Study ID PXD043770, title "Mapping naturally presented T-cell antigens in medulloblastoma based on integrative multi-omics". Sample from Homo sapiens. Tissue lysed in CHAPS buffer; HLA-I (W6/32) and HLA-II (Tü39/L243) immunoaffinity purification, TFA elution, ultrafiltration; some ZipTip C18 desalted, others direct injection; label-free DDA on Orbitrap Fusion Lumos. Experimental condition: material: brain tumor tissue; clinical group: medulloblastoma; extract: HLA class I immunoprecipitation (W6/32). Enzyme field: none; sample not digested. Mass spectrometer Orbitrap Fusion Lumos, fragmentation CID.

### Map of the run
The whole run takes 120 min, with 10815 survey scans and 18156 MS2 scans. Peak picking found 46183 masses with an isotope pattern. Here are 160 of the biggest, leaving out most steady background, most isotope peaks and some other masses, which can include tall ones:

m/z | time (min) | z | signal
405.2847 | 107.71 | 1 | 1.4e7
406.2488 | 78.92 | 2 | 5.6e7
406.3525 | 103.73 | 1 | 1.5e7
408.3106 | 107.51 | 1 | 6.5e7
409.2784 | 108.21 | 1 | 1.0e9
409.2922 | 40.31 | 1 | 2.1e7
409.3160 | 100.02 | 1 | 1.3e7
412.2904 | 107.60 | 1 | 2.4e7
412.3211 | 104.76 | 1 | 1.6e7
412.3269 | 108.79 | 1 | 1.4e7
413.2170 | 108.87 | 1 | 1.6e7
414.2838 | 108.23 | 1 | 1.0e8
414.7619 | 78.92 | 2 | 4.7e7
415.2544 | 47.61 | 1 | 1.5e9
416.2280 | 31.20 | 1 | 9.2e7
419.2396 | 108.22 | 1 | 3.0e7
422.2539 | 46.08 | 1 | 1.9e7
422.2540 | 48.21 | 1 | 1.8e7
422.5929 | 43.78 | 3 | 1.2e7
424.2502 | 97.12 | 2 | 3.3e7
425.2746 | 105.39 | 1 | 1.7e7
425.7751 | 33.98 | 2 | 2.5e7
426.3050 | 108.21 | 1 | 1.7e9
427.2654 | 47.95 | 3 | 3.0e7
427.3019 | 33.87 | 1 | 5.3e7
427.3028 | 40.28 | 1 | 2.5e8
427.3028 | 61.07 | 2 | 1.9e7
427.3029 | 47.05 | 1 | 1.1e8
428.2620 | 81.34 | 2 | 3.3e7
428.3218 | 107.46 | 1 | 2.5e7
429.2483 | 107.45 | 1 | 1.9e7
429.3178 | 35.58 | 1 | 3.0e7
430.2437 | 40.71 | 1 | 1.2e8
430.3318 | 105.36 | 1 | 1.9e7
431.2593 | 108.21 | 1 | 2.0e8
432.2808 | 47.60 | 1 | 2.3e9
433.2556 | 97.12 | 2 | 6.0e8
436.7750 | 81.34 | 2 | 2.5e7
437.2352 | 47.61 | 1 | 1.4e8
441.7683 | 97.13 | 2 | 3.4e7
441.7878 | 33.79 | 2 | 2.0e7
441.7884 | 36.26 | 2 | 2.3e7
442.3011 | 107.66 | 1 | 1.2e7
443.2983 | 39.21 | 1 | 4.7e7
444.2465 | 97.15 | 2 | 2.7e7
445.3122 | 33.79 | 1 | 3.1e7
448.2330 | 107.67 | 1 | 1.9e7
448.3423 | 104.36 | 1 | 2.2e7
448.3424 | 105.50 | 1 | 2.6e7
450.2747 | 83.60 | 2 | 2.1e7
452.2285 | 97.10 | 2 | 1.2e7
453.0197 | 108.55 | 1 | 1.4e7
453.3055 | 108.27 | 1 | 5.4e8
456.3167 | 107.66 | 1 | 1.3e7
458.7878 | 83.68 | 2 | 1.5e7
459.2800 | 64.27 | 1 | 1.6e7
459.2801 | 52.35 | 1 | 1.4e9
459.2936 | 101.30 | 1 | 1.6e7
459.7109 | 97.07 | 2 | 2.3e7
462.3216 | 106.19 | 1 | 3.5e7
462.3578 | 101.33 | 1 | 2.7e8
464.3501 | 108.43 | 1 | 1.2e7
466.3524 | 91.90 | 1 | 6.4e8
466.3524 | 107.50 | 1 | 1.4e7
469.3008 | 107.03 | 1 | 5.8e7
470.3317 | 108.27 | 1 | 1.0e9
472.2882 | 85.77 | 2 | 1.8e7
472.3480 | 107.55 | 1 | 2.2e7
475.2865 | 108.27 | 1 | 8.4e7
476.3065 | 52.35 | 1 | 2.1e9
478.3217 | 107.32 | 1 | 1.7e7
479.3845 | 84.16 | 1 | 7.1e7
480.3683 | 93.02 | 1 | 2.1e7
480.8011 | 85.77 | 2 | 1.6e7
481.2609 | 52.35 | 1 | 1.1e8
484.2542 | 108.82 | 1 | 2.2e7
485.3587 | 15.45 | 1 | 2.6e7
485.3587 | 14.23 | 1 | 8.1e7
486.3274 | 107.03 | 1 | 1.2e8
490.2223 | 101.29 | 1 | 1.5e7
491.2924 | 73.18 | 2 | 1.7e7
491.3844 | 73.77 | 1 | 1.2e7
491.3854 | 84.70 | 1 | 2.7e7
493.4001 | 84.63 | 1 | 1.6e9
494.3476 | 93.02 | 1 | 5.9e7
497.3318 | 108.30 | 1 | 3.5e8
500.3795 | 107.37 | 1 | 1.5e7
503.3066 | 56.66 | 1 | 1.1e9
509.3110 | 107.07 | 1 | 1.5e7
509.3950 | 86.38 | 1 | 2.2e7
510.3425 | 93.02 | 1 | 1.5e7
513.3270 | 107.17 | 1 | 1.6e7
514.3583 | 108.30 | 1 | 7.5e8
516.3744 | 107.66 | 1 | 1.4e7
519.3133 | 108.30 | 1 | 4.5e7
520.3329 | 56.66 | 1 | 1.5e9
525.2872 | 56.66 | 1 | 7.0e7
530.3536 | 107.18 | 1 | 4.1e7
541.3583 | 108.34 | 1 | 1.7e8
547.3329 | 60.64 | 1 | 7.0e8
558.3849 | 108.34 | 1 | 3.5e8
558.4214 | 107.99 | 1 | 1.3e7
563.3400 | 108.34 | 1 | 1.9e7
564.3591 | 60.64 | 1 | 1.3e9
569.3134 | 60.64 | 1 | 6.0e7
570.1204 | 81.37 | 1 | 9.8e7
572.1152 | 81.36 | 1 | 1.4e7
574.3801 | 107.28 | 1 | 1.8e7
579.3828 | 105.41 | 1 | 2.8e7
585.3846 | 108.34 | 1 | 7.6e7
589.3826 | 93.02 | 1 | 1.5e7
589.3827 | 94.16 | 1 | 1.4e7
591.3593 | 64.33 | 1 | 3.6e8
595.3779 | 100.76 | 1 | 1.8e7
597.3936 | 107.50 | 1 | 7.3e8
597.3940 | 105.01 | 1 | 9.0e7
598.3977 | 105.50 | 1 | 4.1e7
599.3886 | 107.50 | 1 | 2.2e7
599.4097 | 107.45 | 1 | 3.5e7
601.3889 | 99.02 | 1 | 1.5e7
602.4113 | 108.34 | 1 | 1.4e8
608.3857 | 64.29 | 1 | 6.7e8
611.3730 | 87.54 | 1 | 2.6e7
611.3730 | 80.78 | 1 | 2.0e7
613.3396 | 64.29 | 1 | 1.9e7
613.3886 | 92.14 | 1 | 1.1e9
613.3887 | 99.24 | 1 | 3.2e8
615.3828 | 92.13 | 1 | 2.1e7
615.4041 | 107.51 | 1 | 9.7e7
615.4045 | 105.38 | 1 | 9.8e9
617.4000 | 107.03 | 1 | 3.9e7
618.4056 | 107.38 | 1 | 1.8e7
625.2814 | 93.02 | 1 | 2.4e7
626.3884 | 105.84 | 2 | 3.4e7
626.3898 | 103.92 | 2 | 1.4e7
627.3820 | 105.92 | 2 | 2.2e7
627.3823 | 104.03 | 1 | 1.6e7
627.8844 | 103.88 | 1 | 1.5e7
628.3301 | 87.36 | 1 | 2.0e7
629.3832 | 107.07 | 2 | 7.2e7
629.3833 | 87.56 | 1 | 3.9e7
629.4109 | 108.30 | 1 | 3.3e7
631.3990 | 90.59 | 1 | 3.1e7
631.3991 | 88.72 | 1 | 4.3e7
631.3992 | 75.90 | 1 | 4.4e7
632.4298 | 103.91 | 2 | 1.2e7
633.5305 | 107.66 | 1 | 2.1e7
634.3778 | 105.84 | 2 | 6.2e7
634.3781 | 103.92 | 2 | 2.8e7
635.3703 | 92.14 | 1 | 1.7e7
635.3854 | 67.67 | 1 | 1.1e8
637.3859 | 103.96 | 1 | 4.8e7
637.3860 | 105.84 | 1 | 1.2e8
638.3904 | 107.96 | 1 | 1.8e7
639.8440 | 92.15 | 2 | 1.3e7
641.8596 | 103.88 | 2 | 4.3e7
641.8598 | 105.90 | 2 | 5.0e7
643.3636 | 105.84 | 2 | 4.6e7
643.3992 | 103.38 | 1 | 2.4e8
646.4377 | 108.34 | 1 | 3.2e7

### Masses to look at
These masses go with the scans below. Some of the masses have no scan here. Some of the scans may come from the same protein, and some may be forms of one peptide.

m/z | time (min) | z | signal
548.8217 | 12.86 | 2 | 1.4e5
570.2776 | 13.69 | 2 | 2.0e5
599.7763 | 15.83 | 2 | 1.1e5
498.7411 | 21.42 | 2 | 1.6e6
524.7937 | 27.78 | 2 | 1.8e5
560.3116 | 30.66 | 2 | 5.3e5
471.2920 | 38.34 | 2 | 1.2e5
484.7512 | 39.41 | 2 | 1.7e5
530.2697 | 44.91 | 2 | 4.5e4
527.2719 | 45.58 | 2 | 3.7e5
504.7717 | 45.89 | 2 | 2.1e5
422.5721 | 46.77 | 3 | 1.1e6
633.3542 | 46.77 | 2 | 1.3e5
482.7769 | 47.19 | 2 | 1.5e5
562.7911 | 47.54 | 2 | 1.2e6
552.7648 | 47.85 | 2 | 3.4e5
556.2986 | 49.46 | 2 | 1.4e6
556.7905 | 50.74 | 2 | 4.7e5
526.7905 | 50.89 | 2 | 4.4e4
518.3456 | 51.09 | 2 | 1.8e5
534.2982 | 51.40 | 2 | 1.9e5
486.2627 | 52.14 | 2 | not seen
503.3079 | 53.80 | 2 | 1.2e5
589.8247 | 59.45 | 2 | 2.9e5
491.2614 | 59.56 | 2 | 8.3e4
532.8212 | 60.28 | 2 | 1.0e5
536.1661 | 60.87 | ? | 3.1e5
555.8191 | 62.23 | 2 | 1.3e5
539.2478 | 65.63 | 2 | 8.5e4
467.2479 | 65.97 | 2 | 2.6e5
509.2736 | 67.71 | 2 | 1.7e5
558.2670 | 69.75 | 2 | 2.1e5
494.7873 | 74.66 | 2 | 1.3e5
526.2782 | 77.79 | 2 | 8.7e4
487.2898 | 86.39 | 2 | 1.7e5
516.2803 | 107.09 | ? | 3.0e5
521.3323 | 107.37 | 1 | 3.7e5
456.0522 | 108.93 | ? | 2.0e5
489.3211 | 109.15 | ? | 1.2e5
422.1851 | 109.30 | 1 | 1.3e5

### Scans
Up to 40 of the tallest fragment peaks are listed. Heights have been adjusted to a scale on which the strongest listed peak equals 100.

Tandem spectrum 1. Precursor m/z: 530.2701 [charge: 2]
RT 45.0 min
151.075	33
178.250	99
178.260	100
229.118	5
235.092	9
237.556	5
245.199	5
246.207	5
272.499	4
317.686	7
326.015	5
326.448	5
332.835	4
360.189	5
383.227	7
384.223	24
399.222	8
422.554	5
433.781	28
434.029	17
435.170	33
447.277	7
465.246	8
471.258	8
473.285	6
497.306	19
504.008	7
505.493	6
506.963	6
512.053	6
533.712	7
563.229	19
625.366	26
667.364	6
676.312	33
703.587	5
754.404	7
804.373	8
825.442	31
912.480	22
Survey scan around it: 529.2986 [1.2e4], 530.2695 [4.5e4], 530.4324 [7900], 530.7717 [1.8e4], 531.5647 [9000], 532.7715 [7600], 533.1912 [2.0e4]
Ion assignments:
y2 +SE: 235.092
y4 +EA: 435.170
y5 +Q: 563.229
y6 +L: 676.312
y8 +GA: 804.373
b5: 384.223
b6 +L: 497.306
b7 +Q: 625.366
b8 +E: 754.404
b9 +A: 825.442
b10 +S: 912.480
Hits: {"AAIGALQEASE": 0.99}
Protein: Histone H3.3 (H3-3A, P84243) (or a close relative)

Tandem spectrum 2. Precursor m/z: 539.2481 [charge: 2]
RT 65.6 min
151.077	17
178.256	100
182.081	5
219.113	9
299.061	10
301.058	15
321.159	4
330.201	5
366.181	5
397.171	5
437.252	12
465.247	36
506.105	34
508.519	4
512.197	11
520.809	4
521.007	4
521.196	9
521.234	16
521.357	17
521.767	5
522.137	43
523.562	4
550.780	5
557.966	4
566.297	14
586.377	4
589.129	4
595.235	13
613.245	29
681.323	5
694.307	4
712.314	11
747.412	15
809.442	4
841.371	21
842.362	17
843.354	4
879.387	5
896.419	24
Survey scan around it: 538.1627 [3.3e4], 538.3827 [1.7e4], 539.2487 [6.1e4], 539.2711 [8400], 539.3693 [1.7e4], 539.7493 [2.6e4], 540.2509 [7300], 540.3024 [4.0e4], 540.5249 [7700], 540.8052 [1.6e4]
Ion assignments:
y1 +Y: 182.081
y3 +NT: 397.171
y4 +D: 512.197
y5 +T: 613.245
y6 +V: 712.314
b2 +FA: 219.113
b3 +F: 366.181
b4 +V: 465.247
b5 +T: 566.297
b6 +D: 681.323
b8 +NT: 896.419
y5-H2O: 595.235
y6-H2O: 694.307
y7-H2O: 841.371
y7-NH3: 842.362
b8-NH3: 879.387
a4: 437.252
Hits: {"FAFVTDNTY": 0.99}
Protein: G2/mitotic-specific cyclin-B1 (CCNB1, P14635)

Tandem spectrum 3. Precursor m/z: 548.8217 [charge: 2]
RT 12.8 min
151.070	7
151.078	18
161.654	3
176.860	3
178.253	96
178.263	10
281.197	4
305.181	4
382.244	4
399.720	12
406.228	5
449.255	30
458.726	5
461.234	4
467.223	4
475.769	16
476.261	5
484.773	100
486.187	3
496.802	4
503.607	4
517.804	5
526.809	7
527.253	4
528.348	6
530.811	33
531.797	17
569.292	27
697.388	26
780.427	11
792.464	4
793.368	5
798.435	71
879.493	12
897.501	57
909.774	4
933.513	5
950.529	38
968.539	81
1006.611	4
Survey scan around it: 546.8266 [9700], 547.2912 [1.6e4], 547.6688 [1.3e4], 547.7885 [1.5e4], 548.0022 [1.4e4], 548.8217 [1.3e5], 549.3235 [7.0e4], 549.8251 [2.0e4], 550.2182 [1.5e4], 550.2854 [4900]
Ion assignments:
y3 +SAK: 305.181
y4 +T: 406.228
y5 +Y: 569.292
y6 +K: 697.388
y7 +T: 798.435
y7(2+): 399.720
y8 +V: 897.501
y8(2+): 449.255
y9 +A: 968.539
y9(2+): 484.773
b5: 528.348
b7 +YT: 792.464
b8 +S: 879.493
b9 +A: 950.529
b9(2+): 475.769
y7-H2O: 780.427
y9-NH3(2+): 476.261
b3-H2O: 281.197
b4-H2O: 382.244
Hits: {"KAVTKYTSAK": 0.99}
Protein: Histone H2B type 1-J (H2BC11, P06899) (or a close relative)

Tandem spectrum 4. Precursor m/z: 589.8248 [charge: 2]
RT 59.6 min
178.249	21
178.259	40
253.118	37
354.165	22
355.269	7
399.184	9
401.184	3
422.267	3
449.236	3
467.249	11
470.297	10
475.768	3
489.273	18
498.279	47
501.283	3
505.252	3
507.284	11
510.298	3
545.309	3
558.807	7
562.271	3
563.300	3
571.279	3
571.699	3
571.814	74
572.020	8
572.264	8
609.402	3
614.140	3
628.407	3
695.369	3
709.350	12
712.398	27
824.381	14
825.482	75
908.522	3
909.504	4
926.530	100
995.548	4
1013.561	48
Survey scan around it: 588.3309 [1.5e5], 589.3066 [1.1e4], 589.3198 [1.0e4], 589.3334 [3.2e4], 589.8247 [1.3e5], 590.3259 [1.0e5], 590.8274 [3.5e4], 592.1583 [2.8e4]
Ion assignments:
y2 +SF: 253.118
y3 +T: 354.165
y4 +L: 467.249
y7 +NGA: 709.350
y8 +D: 824.381
b3 +KLL: 355.269
b4 +D: 470.297
b7 +NGA: 712.398
b8 +L: 825.482
b9 +T: 926.530
b10 +S: 1013.561
b10(2+): 507.284
y4-H2O: 449.236
b7-NH3: 695.369
b9-H2O: 908.522
b9-NH3: 909.504
b10-H2O: 995.548
b10-H2O(2+): 498.279
Hits: {"KLLDNGALTSF": 0.99}
Protein: Prolow-density lipoprotein receptor-related protein 1 (LRP1, Q07954)

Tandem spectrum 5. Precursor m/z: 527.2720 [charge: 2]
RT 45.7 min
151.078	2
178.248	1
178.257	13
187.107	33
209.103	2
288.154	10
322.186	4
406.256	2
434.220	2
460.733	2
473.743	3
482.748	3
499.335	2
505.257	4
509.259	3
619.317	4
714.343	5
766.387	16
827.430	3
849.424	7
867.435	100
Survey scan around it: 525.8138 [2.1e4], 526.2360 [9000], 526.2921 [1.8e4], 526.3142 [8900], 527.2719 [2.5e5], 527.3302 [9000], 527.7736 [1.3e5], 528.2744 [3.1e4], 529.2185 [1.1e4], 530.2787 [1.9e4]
Ion assignments:
y2 +PA: 187.107
y3 +T: 288.154
b2 +AH: 209.103
b3 +L: 322.186
b6 +PAE: 619.317
b7 +F: 766.387
b8 +T: 867.435
b8(2+): 434.220
b9(2+) +P: 482.748
y7-H2O: 714.343
y8-H2O: 827.430
b8-H2O: 849.424
b9-H2O(2+): 473.743
Hits: {"AHLPAEFTPA": 0.99}
Protein: Hemoglobin subunit alpha (HBA1, P69905) (or a close relative)

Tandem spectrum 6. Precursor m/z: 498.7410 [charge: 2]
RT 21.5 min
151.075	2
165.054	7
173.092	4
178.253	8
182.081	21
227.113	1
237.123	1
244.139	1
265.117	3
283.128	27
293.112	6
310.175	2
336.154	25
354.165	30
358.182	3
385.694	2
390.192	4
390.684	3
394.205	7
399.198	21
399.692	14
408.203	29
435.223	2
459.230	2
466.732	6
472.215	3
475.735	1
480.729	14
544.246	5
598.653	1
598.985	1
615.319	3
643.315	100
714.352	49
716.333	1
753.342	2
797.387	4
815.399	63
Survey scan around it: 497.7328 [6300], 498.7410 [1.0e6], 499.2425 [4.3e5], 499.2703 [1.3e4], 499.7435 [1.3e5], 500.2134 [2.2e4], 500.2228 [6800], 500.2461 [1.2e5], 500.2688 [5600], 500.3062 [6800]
Ion assignments:
y1 +Y: 182.081
y2 +T: 283.128
y3 +A: 354.165
y7: 753.342
b2 +SR: 244.139
b3 +N: 358.182
b5 +EG: 544.246
b6 +V: 643.315
b7 +A: 714.352
b8 +T: 815.399
b8(2+): 408.203
y2-H2O: 265.117
y3-H2O: 336.154
y4-H2O: 435.223
b2-NH3: 227.113
b8-H2O: 797.387
b8-H2O(2+): 399.198
b8-NH3(2+): 399.692
a6: 615.319
int. AT: 173.092
Hits: {"SRNEGVATY": 0.99}
Protein: Catenin beta-1 (CTNNB1, P35222)

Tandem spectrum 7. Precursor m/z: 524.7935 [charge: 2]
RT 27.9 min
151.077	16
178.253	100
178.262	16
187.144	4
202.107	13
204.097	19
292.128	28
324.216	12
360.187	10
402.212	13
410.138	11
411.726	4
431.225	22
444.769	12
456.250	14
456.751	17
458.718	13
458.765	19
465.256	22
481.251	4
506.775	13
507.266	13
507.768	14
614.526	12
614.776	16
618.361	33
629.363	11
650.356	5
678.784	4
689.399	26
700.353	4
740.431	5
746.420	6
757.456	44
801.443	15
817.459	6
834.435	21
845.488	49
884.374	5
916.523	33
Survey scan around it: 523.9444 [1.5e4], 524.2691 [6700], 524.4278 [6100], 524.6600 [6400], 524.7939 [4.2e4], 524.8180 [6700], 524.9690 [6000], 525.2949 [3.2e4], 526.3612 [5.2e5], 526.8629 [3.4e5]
Ion assignments:
y2 +AN: 204.097
y4 +GV: 360.187
y5 +A: 431.225
y7 +VV: 629.363
y8 +K: 757.456
b2 +YQ: 292.128
b5 +KVV: 618.361
b6 +A: 689.399
b7 +G: 746.420
b8 +V: 845.488
b9 +A: 916.523
b9(2+): 458.765
y8-NH3: 740.431
b3-H2O: 402.212
Hits: {"YQKVVAGVAN": 0.99}
Protein: Hemoglobin subunit beta (HBB, P68871) (or a close relative)

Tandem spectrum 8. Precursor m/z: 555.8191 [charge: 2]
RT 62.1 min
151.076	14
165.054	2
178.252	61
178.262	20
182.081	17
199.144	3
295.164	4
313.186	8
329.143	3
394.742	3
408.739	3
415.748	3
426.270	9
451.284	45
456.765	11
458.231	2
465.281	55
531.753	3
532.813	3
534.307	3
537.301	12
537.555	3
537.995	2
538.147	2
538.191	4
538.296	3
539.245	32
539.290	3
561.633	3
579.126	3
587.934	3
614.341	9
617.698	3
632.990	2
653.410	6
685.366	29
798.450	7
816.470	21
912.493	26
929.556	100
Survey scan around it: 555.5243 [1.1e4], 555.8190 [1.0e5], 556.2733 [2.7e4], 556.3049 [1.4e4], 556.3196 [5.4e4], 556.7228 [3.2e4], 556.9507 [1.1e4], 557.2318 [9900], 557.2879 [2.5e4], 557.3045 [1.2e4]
Ion assignments:
y1 +Y: 182.081
y2 +L: 295.164
y3 +Y: 458.231
y5 +AR: 685.366
y6 +I: 798.450
y7 +N: 912.493
b2 +VV: 199.144
b3 +N: 313.186
b4 +I: 426.270
b6 +AR: 653.410
b7 +Y: 816.470
b7(2+): 408.739
b8 +L: 929.556
b8(2+): 465.281
b8-NH3(2+): 456.765
Hits: {"VVNIARYLY": 0.99}
Protein: Nuclear pore complex protein Nup205 (NUP205, Q92621)

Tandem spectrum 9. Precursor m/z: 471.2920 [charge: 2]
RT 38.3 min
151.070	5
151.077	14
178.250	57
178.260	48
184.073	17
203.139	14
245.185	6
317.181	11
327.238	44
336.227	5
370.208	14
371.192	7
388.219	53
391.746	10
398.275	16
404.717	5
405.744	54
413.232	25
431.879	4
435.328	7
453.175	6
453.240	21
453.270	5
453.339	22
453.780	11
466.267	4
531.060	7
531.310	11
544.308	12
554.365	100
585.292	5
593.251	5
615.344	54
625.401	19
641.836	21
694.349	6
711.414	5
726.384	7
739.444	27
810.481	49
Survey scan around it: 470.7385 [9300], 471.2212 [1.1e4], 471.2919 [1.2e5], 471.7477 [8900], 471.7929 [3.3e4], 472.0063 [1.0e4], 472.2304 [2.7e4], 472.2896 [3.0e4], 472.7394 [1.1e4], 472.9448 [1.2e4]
Ion assignments:
y2 +AL: 203.139
y3 +N: 317.181
y4 +A: 388.219
y6 +GV: 544.308
y7 +A: 615.344
b3 +KVV: 327.238
b4 +A: 398.275
b6 +GV: 554.365
b7 +A: 625.401
b8 +N: 739.444
b9 +A: 810.481
b9(2+): 405.744
y4-H2O: 370.208
y4-NH3: 371.192
Hits: {"KVVAGVANAL": 0.99}
Protein: Hemoglobin subunit beta (HBB, P68871) (or a close relative)

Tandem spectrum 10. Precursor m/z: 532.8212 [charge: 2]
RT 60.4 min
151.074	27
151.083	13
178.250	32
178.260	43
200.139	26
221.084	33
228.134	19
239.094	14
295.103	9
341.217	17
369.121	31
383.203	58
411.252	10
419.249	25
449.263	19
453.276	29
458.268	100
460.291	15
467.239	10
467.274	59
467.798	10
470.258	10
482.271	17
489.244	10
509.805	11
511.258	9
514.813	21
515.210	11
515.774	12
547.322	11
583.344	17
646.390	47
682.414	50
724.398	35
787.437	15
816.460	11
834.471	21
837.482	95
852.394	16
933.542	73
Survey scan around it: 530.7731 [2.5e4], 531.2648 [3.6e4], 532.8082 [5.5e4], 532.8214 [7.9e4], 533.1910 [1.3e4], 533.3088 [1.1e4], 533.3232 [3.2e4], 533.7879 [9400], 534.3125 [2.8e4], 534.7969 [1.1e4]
Ion assignments:
y4: 419.249
b4: 460.291
b5 +S: 547.322
b6 +V: 646.390
b8 +ST: 834.471
b9 +V: 933.542
b9(2+): 467.274
b8-H2O: 816.460
b9-H2O(2+): 458.268
Hits: {"KFLASVSTVL": 0.99}
Protein: Hemoglobin subunit alpha (HBA1, P69905) (or a close relative)
Looks chimeric with: NIIELVHQV, 2+, precursor 532.81. Ions: b2 228.134, b3 341.217, y3 383.203, b4 470.258, y4 482.271, b5 583.344, b6 682.414, y6 724.398, y7 837.482

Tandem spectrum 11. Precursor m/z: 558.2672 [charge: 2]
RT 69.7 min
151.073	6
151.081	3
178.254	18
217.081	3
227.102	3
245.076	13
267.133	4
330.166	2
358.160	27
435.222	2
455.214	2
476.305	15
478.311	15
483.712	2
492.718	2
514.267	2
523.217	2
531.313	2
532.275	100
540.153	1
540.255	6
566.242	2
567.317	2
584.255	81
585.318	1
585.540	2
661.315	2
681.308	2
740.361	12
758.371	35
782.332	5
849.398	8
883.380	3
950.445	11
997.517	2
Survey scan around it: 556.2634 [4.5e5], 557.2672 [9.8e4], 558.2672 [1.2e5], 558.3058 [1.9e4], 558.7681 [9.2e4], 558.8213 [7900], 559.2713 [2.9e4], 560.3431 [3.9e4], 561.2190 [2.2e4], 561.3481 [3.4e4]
Ion assignments:
y2 +TF: 267.133
y4 +PA: 435.222
y5 +P: 532.275
y6 +E: 661.315
y7 +P: 758.371
b2 +DE: 245.076
b3 +L: 358.160
b4 +P: 455.214
b5 +E: 584.255
b6 +P: 681.308
b8 +PA: 849.398
b9 +T: 950.445
y5-H2O: 514.267
y7-H2O: 740.361
b5-H2O: 566.242
a2: 217.081
a3: 330.166
int. PE: 227.102
Hits: {"DELPEPPATF": 0.99}
Protein: Drebrin (DBN1, Q16643)

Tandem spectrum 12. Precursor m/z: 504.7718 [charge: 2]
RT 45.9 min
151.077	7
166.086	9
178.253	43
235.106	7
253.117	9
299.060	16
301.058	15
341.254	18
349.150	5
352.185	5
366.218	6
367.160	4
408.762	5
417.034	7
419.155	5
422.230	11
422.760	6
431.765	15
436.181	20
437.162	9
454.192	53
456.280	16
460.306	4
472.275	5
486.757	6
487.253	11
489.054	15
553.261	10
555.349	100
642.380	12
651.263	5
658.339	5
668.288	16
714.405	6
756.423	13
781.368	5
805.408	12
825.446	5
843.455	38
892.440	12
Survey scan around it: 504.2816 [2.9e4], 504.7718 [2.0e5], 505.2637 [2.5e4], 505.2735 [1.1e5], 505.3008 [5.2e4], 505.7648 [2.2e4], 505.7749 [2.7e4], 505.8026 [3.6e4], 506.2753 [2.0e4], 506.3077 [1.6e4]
Ion assignments:
y1 +F: 166.086
y2 +S: 253.117
y3 +N: 367.160
y4 +S: 454.192
y5 +V: 553.261
y6 +D: 668.288
y7 +L: 781.368
b3 +KVL: 341.254
b4 +D: 456.280
b5 +V: 555.349
b6 +S: 642.380
b7 +N: 756.423
b8 +S: 843.455
b8(2+): 422.230
y2-H2O: 235.106
y3-H2O: 349.150
y4-H2O: 436.181
y4-NH3: 437.162
y6-NH3: 651.263
b8-H2O: 825.446
Hits: {"KVLDVSNSF": 0.99}
Protein: 26S proteasome non-ATPase regulatory subunit 7 (PSMD7, P51665)

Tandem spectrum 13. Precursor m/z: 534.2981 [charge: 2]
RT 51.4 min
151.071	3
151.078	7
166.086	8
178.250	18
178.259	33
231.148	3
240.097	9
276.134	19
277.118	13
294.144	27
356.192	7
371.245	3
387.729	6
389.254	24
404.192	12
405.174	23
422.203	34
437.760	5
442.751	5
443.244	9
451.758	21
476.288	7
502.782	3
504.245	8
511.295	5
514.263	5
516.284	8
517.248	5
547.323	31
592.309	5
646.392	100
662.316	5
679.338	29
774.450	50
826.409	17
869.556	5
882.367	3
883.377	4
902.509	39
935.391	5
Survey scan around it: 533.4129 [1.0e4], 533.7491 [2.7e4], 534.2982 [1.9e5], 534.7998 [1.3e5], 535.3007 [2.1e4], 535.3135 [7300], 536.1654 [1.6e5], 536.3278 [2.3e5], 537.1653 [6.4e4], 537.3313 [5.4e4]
Ion assignments:
y1 +F: 166.086
y2 +Q: 294.144
y3 +Q: 422.203
y5 +AV: 592.309
y6 +S: 679.338
y7 +F: 826.409
b3 +KIF: 389.254
b4 +S: 476.288
b5 +A: 547.323
b6 +V: 646.392
b7 +Q: 774.450
b7(2+): 387.729
b8 +Q: 902.509
b8(2+): 451.758
y2-H2O: 276.134
y2-NH3: 277.118
y3-H2O: 404.192
y3-NH3: 405.174
y4-NH3: 504.245
y6-NH3: 662.316
b3-H2O: 371.245
b8-H2O(2+): 442.751
b8-NH3(2+): 443.244
int. VQQ: 356.192
Hits: {"KIFSAVQQF": 0.99}
Protein: Fanconi anemia group I protein (FANCI, Q9NVI1)

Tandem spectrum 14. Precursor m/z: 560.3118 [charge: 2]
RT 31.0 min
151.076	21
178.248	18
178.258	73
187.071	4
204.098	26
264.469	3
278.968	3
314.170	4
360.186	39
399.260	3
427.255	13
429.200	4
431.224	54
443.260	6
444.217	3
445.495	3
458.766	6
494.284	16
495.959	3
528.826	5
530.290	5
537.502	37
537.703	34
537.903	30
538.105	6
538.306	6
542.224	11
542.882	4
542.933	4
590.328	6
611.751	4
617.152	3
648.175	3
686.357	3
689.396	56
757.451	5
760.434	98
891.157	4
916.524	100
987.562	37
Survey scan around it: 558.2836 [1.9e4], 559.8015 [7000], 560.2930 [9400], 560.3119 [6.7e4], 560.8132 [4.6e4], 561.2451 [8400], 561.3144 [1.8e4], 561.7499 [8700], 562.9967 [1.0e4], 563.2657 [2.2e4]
Relative to scan 7, this peptide measures about 71.04 Da heavier. Recurring here: scan 7's y2, y4, y5 and y8. Shifted by that mass, divided by the ion's charge: that scan's b5 to 689.396 (b6 here), b6 to 760.434 (b7 here), b8 to 916.524 (b9 here), b9 to 987.562 (b10 here), b9(2+) to 494.284 (b10(2+) here).
Ion assignments:
y2 +AN: 204.098
y4 +GV: 360.186
y5 +A: 431.224
y6 +V: 530.290
y8 +KV: 757.451
y9(2+) +Q: 443.260
b5: 590.328
b6 +V: 689.396
b7 +A: 760.434
b9 +GV: 916.524
b9(2+): 458.766
b10 +A: 987.562
b10(2+): 494.284
y2-NH3: 187.071
Hits: {"AYQKVVAGVAN": 0.99}
Protein: Hemoglobin subunit beta (HBB, P68871) (or a close relative)

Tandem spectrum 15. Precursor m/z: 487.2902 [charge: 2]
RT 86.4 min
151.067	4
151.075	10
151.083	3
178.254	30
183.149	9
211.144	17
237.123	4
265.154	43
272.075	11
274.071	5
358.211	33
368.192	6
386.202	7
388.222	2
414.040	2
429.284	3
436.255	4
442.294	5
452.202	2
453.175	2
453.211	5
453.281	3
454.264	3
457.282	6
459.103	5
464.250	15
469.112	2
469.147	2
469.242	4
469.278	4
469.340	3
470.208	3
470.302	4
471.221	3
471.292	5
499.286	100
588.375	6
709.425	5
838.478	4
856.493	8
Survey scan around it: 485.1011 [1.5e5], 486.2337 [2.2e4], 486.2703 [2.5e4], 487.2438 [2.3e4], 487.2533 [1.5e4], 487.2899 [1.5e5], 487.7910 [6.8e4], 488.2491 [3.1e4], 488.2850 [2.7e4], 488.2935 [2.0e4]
Ion assignments:
y2 +FV: 265.154
y5 +IPL: 588.375
b4: 386.202
b5 +I: 499.286
b7 +PL: 709.425
b8 +F: 856.493
y4-H2O: 457.282
b4-H2O: 368.192
b8-H2O: 838.478
a5: 471.292
int. IP-CO: 183.149
int. IP: 211.144
int. PLF: 358.211
Hits: {"GLNTIPLFV": 0.98}
Protein: Catenin beta-1 (CTNNB1, P35222)

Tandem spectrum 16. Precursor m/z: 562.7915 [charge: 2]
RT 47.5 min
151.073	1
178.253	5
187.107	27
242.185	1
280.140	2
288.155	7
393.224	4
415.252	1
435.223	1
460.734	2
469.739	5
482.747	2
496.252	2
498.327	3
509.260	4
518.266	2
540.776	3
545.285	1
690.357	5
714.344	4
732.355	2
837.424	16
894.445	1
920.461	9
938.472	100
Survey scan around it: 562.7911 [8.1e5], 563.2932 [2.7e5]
Relative to scan 5, this peptide measures about 71.04 Da heavier. Shared peaks include that scan's y2 and y3. Shifted by that mass: that scan's b2 to 280.140 (b3 here), b3 to 393.224 (b4 here), b6 to 690.357 (b7 here), b7 to 837.424 (b8 here), b8 to 938.472 (b9 here).
Ion assignments:
y2 +PA: 187.107
y3 +T: 288.155
y4 +F: 435.223
y7 +PAE: 732.355
b3 +AAH: 280.140
b4 +L: 393.224
b7 +PAE: 690.357
b8 +F: 837.424
b9 +T: 938.472
b9(2+): 469.739
b10(2+) +P: 518.266
y7-H2O: 714.344
y9-H2O(2+): 482.747
b9-H2O: 920.461
b9-H2O(2+): 460.734
b10-H2O(2+): 509.260
Hits: {"AAHLPAEFTPA": 0.99}
Protein: Hemoglobin subunit alpha (HBA1, P69905) (or a close relative)

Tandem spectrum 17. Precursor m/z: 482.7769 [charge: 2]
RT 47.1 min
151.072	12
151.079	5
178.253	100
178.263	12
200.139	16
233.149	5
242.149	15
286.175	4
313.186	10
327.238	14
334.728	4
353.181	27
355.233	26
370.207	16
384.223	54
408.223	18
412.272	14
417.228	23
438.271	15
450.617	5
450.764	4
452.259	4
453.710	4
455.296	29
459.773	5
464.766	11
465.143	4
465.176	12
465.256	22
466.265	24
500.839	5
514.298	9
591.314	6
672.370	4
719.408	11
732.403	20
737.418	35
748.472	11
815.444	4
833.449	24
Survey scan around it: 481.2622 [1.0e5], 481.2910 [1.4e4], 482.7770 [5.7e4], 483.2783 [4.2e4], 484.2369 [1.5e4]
Ion assignments:
y2 +TL: 233.149
y7: 737.418
b5: 514.298
b7 +FA: 732.403
b8 +T: 833.449
b8(2+): 417.228
y3-H2O: 286.175
y6-H2O: 591.314
y7-H2O: 719.408
b8-H2O: 815.444
b8-H2O(2+): 408.223
a2: 200.139
Hits: {"NLKGTFATL": 0.95}
Protein: Hemoglobin subunit beta (HBB, P68871) (or a close relative)

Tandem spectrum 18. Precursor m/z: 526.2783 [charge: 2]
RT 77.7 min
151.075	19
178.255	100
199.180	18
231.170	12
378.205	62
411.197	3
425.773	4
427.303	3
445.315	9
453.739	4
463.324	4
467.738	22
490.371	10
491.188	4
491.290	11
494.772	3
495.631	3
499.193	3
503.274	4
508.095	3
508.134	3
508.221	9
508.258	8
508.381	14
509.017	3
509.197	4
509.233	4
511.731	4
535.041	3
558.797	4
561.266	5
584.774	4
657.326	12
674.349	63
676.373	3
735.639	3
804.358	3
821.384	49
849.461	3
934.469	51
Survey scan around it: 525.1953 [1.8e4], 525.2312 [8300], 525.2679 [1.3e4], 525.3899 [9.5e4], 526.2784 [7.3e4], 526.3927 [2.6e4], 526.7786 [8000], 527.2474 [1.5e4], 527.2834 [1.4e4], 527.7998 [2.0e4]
Ion assignments:
y2 +IV: 231.170
y3 +M[+15.9949]: 378.205
y4 +I: 491.290
y6 +NA: 676.373
b5: 561.266
b6 +I: 674.349
b7 +M[+15.9949]: 821.384
b8 +I: 934.469
b6-NH3: 657.326
b7-NH3: 804.358
Hits: {"FLDNAIM[+15.9949]IV": 0.99}
Protein: Transmembrane protein 65 (TMEM65, Q6PI78)

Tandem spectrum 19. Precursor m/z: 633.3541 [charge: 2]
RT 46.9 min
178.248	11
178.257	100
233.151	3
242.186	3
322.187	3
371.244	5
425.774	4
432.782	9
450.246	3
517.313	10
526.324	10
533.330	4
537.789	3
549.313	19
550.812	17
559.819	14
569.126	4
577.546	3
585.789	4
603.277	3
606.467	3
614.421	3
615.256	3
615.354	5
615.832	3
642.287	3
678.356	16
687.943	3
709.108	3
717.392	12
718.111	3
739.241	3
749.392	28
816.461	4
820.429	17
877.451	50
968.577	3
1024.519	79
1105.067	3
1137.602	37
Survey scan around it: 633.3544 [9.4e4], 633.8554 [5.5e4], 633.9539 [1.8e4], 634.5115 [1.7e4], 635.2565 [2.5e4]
Ion assignments:
y2 +RF: 322.187
y3 +Q: 450.246
y4 +V: 549.313
y5 +E: 678.356
y6 +A: 749.392
y7 +A: 820.429
y8 +G: 877.451
y9 +F: 1024.519
y10 +L: 1137.602
b2 +KL: 242.186
b5 +FGA: 517.313
b7 +AE: 717.392
b8 +V: 816.461
b10(2+) +QR: 550.812
b3-H2O: 371.244
Hits: {"KLFGAAEVQRF": 0.99}
Protein: Spectrin alpha chain, non-erythrocytic 1 (SPTAN1, Q13813)

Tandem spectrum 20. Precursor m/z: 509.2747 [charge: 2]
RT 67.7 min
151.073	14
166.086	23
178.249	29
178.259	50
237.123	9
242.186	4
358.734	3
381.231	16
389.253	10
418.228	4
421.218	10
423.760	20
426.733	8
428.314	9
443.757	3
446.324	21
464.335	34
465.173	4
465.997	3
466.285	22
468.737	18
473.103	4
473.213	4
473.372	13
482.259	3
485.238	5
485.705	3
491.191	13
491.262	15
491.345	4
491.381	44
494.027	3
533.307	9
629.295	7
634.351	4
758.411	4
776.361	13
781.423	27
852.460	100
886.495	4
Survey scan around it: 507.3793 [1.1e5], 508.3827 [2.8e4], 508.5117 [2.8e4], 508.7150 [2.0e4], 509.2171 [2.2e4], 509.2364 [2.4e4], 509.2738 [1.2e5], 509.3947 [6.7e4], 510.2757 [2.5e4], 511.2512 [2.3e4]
Ion assignments:
y1 +F: 166.086
y2 +A: 237.123
y4 +TF: 485.238
y6 +GS: 629.295
y7 +F: 776.361
b2 +KL: 242.186
b3 +F: 389.253
b5 +GS: 533.307
b6 +T: 634.351
b7 +F: 781.423
b8 +A: 852.460
b8(2+): 426.733
Hits: {"KLFGSTFAF": 0.99}
Protein: Protein mono-ADP-ribosyltransferase PARP8 (PARP8, Q8N3A8)

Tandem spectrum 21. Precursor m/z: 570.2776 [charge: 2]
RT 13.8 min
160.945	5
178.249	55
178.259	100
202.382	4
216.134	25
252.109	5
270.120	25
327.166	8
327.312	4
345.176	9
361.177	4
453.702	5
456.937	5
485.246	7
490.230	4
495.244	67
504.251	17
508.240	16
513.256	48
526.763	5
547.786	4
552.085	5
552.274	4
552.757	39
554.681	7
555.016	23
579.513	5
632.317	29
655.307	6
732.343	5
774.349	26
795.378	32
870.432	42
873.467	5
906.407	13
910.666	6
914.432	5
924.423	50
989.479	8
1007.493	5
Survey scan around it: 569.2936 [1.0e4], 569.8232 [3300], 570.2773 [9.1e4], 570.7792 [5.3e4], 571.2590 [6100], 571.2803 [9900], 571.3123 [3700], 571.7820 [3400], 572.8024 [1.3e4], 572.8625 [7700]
Ion assignments:
y2 +HN: 270.120
y4 +SK: 485.246
y5 +F: 632.317
y6 +Y: 795.378
y7 +E: 924.423
y8(2+) +K: 526.763
b2 +SK: 216.134
b3 +E: 345.176
b4 +Y: 508.240
b5 +F: 655.307
b7 +SK: 870.432
b8 +H: 1007.493
b8(2+): 504.251
y2-H2O: 252.109
y7-H2O: 906.407
y7-H2O(2+): 453.702
b3-H2O: 327.166
b4-H2O: 490.230
b8-H2O: 989.479
b8-H2O(2+): 495.244
Hits: {"SKEYFSKHN": 0.99}
Protein: Peroxiredoxin-2 (PRDX2, P32119)

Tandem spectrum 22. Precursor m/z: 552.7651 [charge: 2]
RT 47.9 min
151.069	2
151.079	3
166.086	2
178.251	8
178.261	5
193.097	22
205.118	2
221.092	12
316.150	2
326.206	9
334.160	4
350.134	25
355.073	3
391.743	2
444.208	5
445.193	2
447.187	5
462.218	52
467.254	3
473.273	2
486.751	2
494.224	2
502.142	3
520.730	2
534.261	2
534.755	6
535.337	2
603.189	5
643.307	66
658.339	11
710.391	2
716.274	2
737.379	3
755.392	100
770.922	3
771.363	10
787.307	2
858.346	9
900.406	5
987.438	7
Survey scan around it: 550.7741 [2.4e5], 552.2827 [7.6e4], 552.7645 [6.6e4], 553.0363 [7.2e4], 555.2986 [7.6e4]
Ion assignments:
y2 +SV: 205.118
y3 +E: 334.160
y4 +Q: 462.218
y6 +PV: 658.339
y7 +P: 755.392
b2 +GY: 221.092
b3 +E: 350.134
b4 +P: 447.187
b6 +PV: 643.307
b7 +Q: 771.363
b8 +E: 900.406
b9 +S: 987.438
y3-H2O: 316.150
y4-H2O: 444.208
y4-NH3: 445.193
y7-H2O: 737.379
a2: 193.097
Hits: {"GYEPPVQESV": 0.99}
Protein: Small ribosomal subunit protein eS1 (RPS3A, P61247)

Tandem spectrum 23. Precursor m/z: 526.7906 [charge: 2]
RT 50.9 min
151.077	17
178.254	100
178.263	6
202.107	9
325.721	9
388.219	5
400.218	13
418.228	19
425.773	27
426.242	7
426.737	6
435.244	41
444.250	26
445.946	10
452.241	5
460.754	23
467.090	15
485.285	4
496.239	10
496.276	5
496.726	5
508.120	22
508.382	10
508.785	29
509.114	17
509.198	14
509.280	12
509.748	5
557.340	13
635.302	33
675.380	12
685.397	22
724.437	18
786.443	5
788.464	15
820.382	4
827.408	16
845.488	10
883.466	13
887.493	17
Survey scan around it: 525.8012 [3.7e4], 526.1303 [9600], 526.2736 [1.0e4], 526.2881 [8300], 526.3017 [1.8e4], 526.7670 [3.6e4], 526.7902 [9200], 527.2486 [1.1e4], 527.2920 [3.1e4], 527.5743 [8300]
Ion assignments:
y4: 496.239
b5: 557.340
b6 +Q: 685.397
b7 +T: 786.443
b8 +T: 887.493
b4-H2O: 426.242
b8-H2O(2+): 435.244
Hits: {"SRSLLQTTF": 0.99}
Protein: N-alpha-acetyltransferase 35, NatC auxiliary subunit (NAA35, Q5VZE5)

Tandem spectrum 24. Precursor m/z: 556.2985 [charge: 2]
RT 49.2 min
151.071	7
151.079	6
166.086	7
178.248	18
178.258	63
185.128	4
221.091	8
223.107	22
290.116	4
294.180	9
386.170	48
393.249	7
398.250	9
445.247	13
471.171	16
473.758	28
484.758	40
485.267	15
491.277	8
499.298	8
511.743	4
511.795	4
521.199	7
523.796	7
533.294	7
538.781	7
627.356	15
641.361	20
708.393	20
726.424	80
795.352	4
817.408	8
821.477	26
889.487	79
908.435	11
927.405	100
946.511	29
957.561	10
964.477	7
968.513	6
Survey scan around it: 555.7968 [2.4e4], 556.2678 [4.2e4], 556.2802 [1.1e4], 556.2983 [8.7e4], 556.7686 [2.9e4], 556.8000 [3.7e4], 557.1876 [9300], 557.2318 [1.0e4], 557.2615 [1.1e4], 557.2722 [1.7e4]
Ion assignments:
y1 +F: 166.086
y2 +G: 223.107
y3 +Y: 386.170
b3 +RQI: 398.250
b4 +T: 499.298
b5 +Q: 627.356
b6 +V: 726.424
b7 +Y: 889.487
b7(2+): 445.247
b8 +G: 946.511
b8(2+): 473.758
int. YG: 221.091
Hits: {"RQITQVYGF": 0.99}
Protein: Serine/threonine-protein phosphatase 6 catalytic subunit (PPP6C, O00743) (or a close relative)

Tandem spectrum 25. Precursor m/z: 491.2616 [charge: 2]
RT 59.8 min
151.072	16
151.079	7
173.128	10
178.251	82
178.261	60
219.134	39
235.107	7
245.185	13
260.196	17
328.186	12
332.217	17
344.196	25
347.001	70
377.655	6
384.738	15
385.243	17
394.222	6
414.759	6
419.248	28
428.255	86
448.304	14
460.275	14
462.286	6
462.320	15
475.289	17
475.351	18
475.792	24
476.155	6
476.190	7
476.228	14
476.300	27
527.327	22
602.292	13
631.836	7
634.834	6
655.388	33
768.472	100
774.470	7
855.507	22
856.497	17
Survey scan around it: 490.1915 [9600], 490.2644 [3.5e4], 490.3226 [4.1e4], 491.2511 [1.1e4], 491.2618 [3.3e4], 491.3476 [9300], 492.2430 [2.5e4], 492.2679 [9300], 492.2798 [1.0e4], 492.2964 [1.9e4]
Ion assignments: none made
Hits: not identified

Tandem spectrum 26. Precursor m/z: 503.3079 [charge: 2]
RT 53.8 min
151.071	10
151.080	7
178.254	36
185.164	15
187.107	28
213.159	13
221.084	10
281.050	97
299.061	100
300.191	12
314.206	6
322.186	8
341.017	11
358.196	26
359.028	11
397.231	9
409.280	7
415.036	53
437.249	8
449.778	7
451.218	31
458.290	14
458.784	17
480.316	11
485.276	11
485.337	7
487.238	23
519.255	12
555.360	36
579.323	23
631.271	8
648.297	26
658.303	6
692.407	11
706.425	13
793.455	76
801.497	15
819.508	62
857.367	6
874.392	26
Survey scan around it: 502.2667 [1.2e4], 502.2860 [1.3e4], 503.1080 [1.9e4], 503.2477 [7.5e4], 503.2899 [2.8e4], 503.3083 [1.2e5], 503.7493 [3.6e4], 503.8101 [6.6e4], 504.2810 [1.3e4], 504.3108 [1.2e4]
Ion assignments:
y2 +PA: 187.107
y3 +L: 300.191
y4 +H: 437.249
y6 +AA: 579.323
y7 +L: 692.407
y8 +T: 793.455
y8(2+): 397.231
b2 +LV: 213.159
b3 +T: 314.206
b7: 706.425
b8 +L: 819.508
b9(2+) +P: 458.784
b4-H2O: 409.280
b5-H2O: 480.316
b8-H2O: 801.497
b9-H2O(2+): 449.778
a2: 185.164
int. AHL: 322.186
Hits: {"LVTLAAHLPA": 0.99}
Protein: Hemoglobin subunit alpha (HBA1, P69905) (or a close relative)

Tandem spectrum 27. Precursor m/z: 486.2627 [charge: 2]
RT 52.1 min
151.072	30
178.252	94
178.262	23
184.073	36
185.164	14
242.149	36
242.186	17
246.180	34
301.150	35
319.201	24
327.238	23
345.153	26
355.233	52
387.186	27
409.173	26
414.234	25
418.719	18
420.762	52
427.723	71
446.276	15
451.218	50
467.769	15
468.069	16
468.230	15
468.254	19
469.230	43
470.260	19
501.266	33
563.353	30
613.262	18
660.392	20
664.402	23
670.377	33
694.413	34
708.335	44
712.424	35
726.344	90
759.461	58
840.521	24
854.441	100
Ion assignments:
y2 +KV: 246.180
y5 +GFI: 563.353
y6 +T: 664.402
y7(2+) +Y: 414.234
b4: 409.173
b6 +GF: 613.262
b7 +I: 726.344
b8 +K: 854.441
b8(2+): 427.723
b7-H2O: 708.335
b8-H2O(2+): 418.719
int. GFIK: 446.276
Hits: {"GSYTGFIKV": 0.99}
Protein: Ras association domain-containing protein 1 (RASSF1, Q9NS23)

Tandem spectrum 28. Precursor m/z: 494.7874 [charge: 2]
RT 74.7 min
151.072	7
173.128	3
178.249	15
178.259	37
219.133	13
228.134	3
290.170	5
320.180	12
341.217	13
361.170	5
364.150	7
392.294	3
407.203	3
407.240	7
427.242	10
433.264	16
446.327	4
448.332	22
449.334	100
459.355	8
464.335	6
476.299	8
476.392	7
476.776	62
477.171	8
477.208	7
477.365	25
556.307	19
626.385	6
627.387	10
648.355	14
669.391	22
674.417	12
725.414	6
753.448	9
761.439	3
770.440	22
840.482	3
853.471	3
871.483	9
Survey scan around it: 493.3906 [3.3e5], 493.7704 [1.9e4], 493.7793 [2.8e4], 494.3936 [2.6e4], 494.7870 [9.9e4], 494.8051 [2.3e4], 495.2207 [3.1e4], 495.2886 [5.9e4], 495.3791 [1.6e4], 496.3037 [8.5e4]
Ion assignments:
y2 +TV: 219.133
y3 +T: 320.180
y4 +L: 433.264
y6 +SQ: 648.355
y7 +I: 761.439
b2 +NL: 228.134
b3 +I: 341.217
b5 +SQ: 556.307
b6 +L: 669.391
b7 +T: 770.440
b8 +T: 871.483
b8-H2O: 853.471
Hits: {"NLISQLTTV": 0.99}
Protein: Protein EFR3 homolog B (EFR3B, Q9Y2G0)

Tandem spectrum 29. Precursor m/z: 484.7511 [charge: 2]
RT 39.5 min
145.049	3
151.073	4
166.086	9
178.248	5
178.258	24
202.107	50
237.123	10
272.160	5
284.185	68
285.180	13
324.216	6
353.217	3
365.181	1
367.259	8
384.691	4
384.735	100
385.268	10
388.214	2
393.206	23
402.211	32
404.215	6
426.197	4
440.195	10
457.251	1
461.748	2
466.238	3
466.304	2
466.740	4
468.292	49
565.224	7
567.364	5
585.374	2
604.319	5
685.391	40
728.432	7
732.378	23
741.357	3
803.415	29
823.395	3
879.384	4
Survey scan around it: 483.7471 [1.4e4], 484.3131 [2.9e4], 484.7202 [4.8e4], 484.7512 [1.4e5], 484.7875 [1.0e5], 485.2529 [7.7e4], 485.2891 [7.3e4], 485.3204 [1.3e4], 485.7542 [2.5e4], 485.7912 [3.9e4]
Ion assignments:
y1 +F: 166.086
y2 +A: 237.123
y3 +Q: 365.181
y7: 741.357
b5: 457.251
b6 +F: 604.319
b7 +Q: 732.378
b8 +A: 803.415
b8(2+): 402.211
b8-H2O(2+): 393.206
Hits: {"ARAGTFQAF": 0.99}
Protein: Spectrin alpha chain, non-erythrocytic 1 (SPTAN1, Q13813)

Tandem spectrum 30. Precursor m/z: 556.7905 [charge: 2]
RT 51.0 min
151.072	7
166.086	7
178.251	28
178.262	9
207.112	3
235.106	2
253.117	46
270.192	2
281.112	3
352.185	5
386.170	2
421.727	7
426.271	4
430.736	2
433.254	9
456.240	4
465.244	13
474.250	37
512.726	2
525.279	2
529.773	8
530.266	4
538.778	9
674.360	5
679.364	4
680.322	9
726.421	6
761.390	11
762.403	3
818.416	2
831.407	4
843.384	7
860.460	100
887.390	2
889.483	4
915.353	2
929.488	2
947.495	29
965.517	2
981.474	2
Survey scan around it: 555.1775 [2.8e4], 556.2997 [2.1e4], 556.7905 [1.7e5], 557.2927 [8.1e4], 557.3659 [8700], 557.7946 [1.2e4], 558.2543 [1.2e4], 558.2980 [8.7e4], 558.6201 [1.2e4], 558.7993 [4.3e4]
Ion assignments:
y1 +F: 166.086
y2 +S: 253.117
y3 +V: 352.185
y7: 680.322
y8 +Y: 843.384
b2 +RL: 270.192
b3 +Y: 433.254
b6 +GPS: 674.360
b7 +S: 761.390
b8 +V: 860.460
b8(2+): 430.736
b9 +S: 947.495
b9(2+): 474.250
y2-H2O: 235.106
b8-H2O(2+): 421.727
b9-H2O: 929.488
b9-H2O(2+): 465.244
Hits: {"RLYGPSSVSF": 0.99}
Protein: Serpin H1 (SERPINH1, P50454)

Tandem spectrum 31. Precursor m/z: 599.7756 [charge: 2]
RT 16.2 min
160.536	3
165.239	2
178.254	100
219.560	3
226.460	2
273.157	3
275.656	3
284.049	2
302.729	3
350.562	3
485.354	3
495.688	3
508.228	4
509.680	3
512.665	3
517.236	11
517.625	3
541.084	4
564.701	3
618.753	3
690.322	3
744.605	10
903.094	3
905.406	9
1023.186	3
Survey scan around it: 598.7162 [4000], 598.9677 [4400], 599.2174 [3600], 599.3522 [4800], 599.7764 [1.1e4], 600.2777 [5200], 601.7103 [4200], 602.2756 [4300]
Ion assignments: none made
Hits: no confident match

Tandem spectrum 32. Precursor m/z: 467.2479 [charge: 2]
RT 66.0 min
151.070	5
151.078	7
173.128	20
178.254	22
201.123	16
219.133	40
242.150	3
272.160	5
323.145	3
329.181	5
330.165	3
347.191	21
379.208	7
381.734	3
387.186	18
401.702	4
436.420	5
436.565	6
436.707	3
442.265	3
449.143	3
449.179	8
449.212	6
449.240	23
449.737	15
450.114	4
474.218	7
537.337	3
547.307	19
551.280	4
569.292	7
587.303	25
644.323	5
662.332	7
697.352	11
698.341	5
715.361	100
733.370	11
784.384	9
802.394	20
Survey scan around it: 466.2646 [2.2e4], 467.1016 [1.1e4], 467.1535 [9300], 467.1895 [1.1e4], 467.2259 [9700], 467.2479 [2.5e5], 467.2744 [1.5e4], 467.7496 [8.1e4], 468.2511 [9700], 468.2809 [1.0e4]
Ion assignments:
y2 +SL: 219.133
y3 +Q: 347.191
y5 +SL: 547.307
y6 +D: 662.332
y7 +A: 733.370
b2 +SL: 201.123
b3 +A: 272.160
b4 +D: 387.186
b5 +S: 474.218
b6 +L: 587.303
b7 +Q: 715.361
b8 +S: 802.394
y3-H2O: 329.181
y3-NH3: 330.165
y4-H2O: 442.265
y6-H2O: 644.323
b6-H2O: 569.292
b7-H2O: 697.352
b8-H2O: 784.384
a2: 173.128
int. LQ: 242.150
Hits: {"SLADSLQSL": 0.99}
Protein: Rho GTPase-activating protein 29 (ARHGAP29, Q52LW3)

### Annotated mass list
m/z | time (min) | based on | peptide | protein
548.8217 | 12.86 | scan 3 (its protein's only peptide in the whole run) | KAVTKYTSAK | H2BC11 (or a close relative) (rests on one peptide)
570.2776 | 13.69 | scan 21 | SKEYFSKHN | PRDX2
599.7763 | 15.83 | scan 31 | unknown | -
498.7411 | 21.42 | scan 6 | SRNEGVATY | CTNNB1
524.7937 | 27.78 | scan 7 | YQKVVAGVAN | HBB (or a close relative)
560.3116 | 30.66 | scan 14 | AYQKVVAGVAN | HBB (or a close relative)
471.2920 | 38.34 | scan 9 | KVVAGVANAL | HBB (or a close relative)
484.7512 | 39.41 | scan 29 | ARAGTFQAF | SPTAN1
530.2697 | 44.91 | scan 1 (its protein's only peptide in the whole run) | AAIGALQEASE | H3-3A (or a close relative) (rests on one peptide)
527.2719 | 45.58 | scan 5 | AHLPAEFTPA | HBA1 (or a close relative)
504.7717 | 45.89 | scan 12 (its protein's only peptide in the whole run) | KVLDVSNSF | PSMD7 (rests on one peptide)
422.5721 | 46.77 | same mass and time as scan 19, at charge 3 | KLFGAAEVQRF | SPTAN1
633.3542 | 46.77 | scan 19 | KLFGAAEVQRF | SPTAN1
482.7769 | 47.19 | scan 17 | NLKGTFATL | HBB (or a close relative)
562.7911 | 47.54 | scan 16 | AAHLPAEFTPA | HBA1 (or a close relative)
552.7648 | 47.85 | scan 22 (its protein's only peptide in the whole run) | GYEPPVQESV | RPS3A (rests on one peptide)
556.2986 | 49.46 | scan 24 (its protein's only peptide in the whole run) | RQITQVYGF | PPP6C (or a close relative) (rests on one peptide)
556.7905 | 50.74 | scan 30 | RLYGPSSVSF | SERPINH1
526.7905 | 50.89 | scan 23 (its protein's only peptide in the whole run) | SRSLLQTTF | NAA35 (rests on one peptide)
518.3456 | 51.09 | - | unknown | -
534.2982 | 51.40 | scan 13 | KIFSAVQQF | FANCI
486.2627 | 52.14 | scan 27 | GSYTGFIKV | RASSF1
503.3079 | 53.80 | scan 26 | LVTLAAHLPA | HBA1 (or a close relative)
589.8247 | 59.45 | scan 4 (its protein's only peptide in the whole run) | KLLDNGALTSF | LRP1 (rests on one peptide)
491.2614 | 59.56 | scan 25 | unknown | -
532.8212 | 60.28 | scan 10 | KFLASVSTVL | HBA1 (or a close relative)
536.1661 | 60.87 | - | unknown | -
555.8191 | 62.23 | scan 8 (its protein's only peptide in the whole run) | VVNIARYLY | NUP205 (rests on one peptide)
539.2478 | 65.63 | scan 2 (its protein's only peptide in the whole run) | FAFVTDNTY | CCNB1 (rests on one peptide)
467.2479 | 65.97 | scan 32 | SLADSLQSL | ARHGAP29
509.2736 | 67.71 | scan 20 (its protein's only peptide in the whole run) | KLFGSTFAF | PARP8 (rests on one peptide)
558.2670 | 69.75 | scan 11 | DELPEPPATF | DBN1
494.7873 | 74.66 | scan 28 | NLISQLTTV | EFR3B
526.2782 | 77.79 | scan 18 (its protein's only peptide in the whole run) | FLDNAIM[+15.9949]IV | TMEM65 (rests on one peptide)
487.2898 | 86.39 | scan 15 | GLNTIPLFV | CTNNB1
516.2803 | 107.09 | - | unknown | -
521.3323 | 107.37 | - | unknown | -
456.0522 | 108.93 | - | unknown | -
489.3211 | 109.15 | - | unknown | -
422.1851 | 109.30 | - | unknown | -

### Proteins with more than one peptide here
- Scans 5, 10, 16 and 26: 4 peptides of Hemoglobin subunit alpha (HBA1, P69905). These scans cover residues 107-121 and 128-137 of its 142 residues.
- Scans 6 and 15: 2 peptides of Catenin beta-1 (CTNNB1, P35222). These scans cover residues 592-600 and 646-654 of its 781 residues.
- Scans 7, 9, 14 and 17: 4 peptides of Hemoglobin subunit beta (HBB, P68871). These scans cover residues 81-89 and 130-142 of its 147 residues. 3 of the peptides could also come from a close relative.
- Scans 19 and 29: 2 peptides of Spectrin alpha chain, non-erythrocytic 1 (SPTAN1, Q13813). These scans cover residues 250-260 and 1390-1398 of its 2472 residues.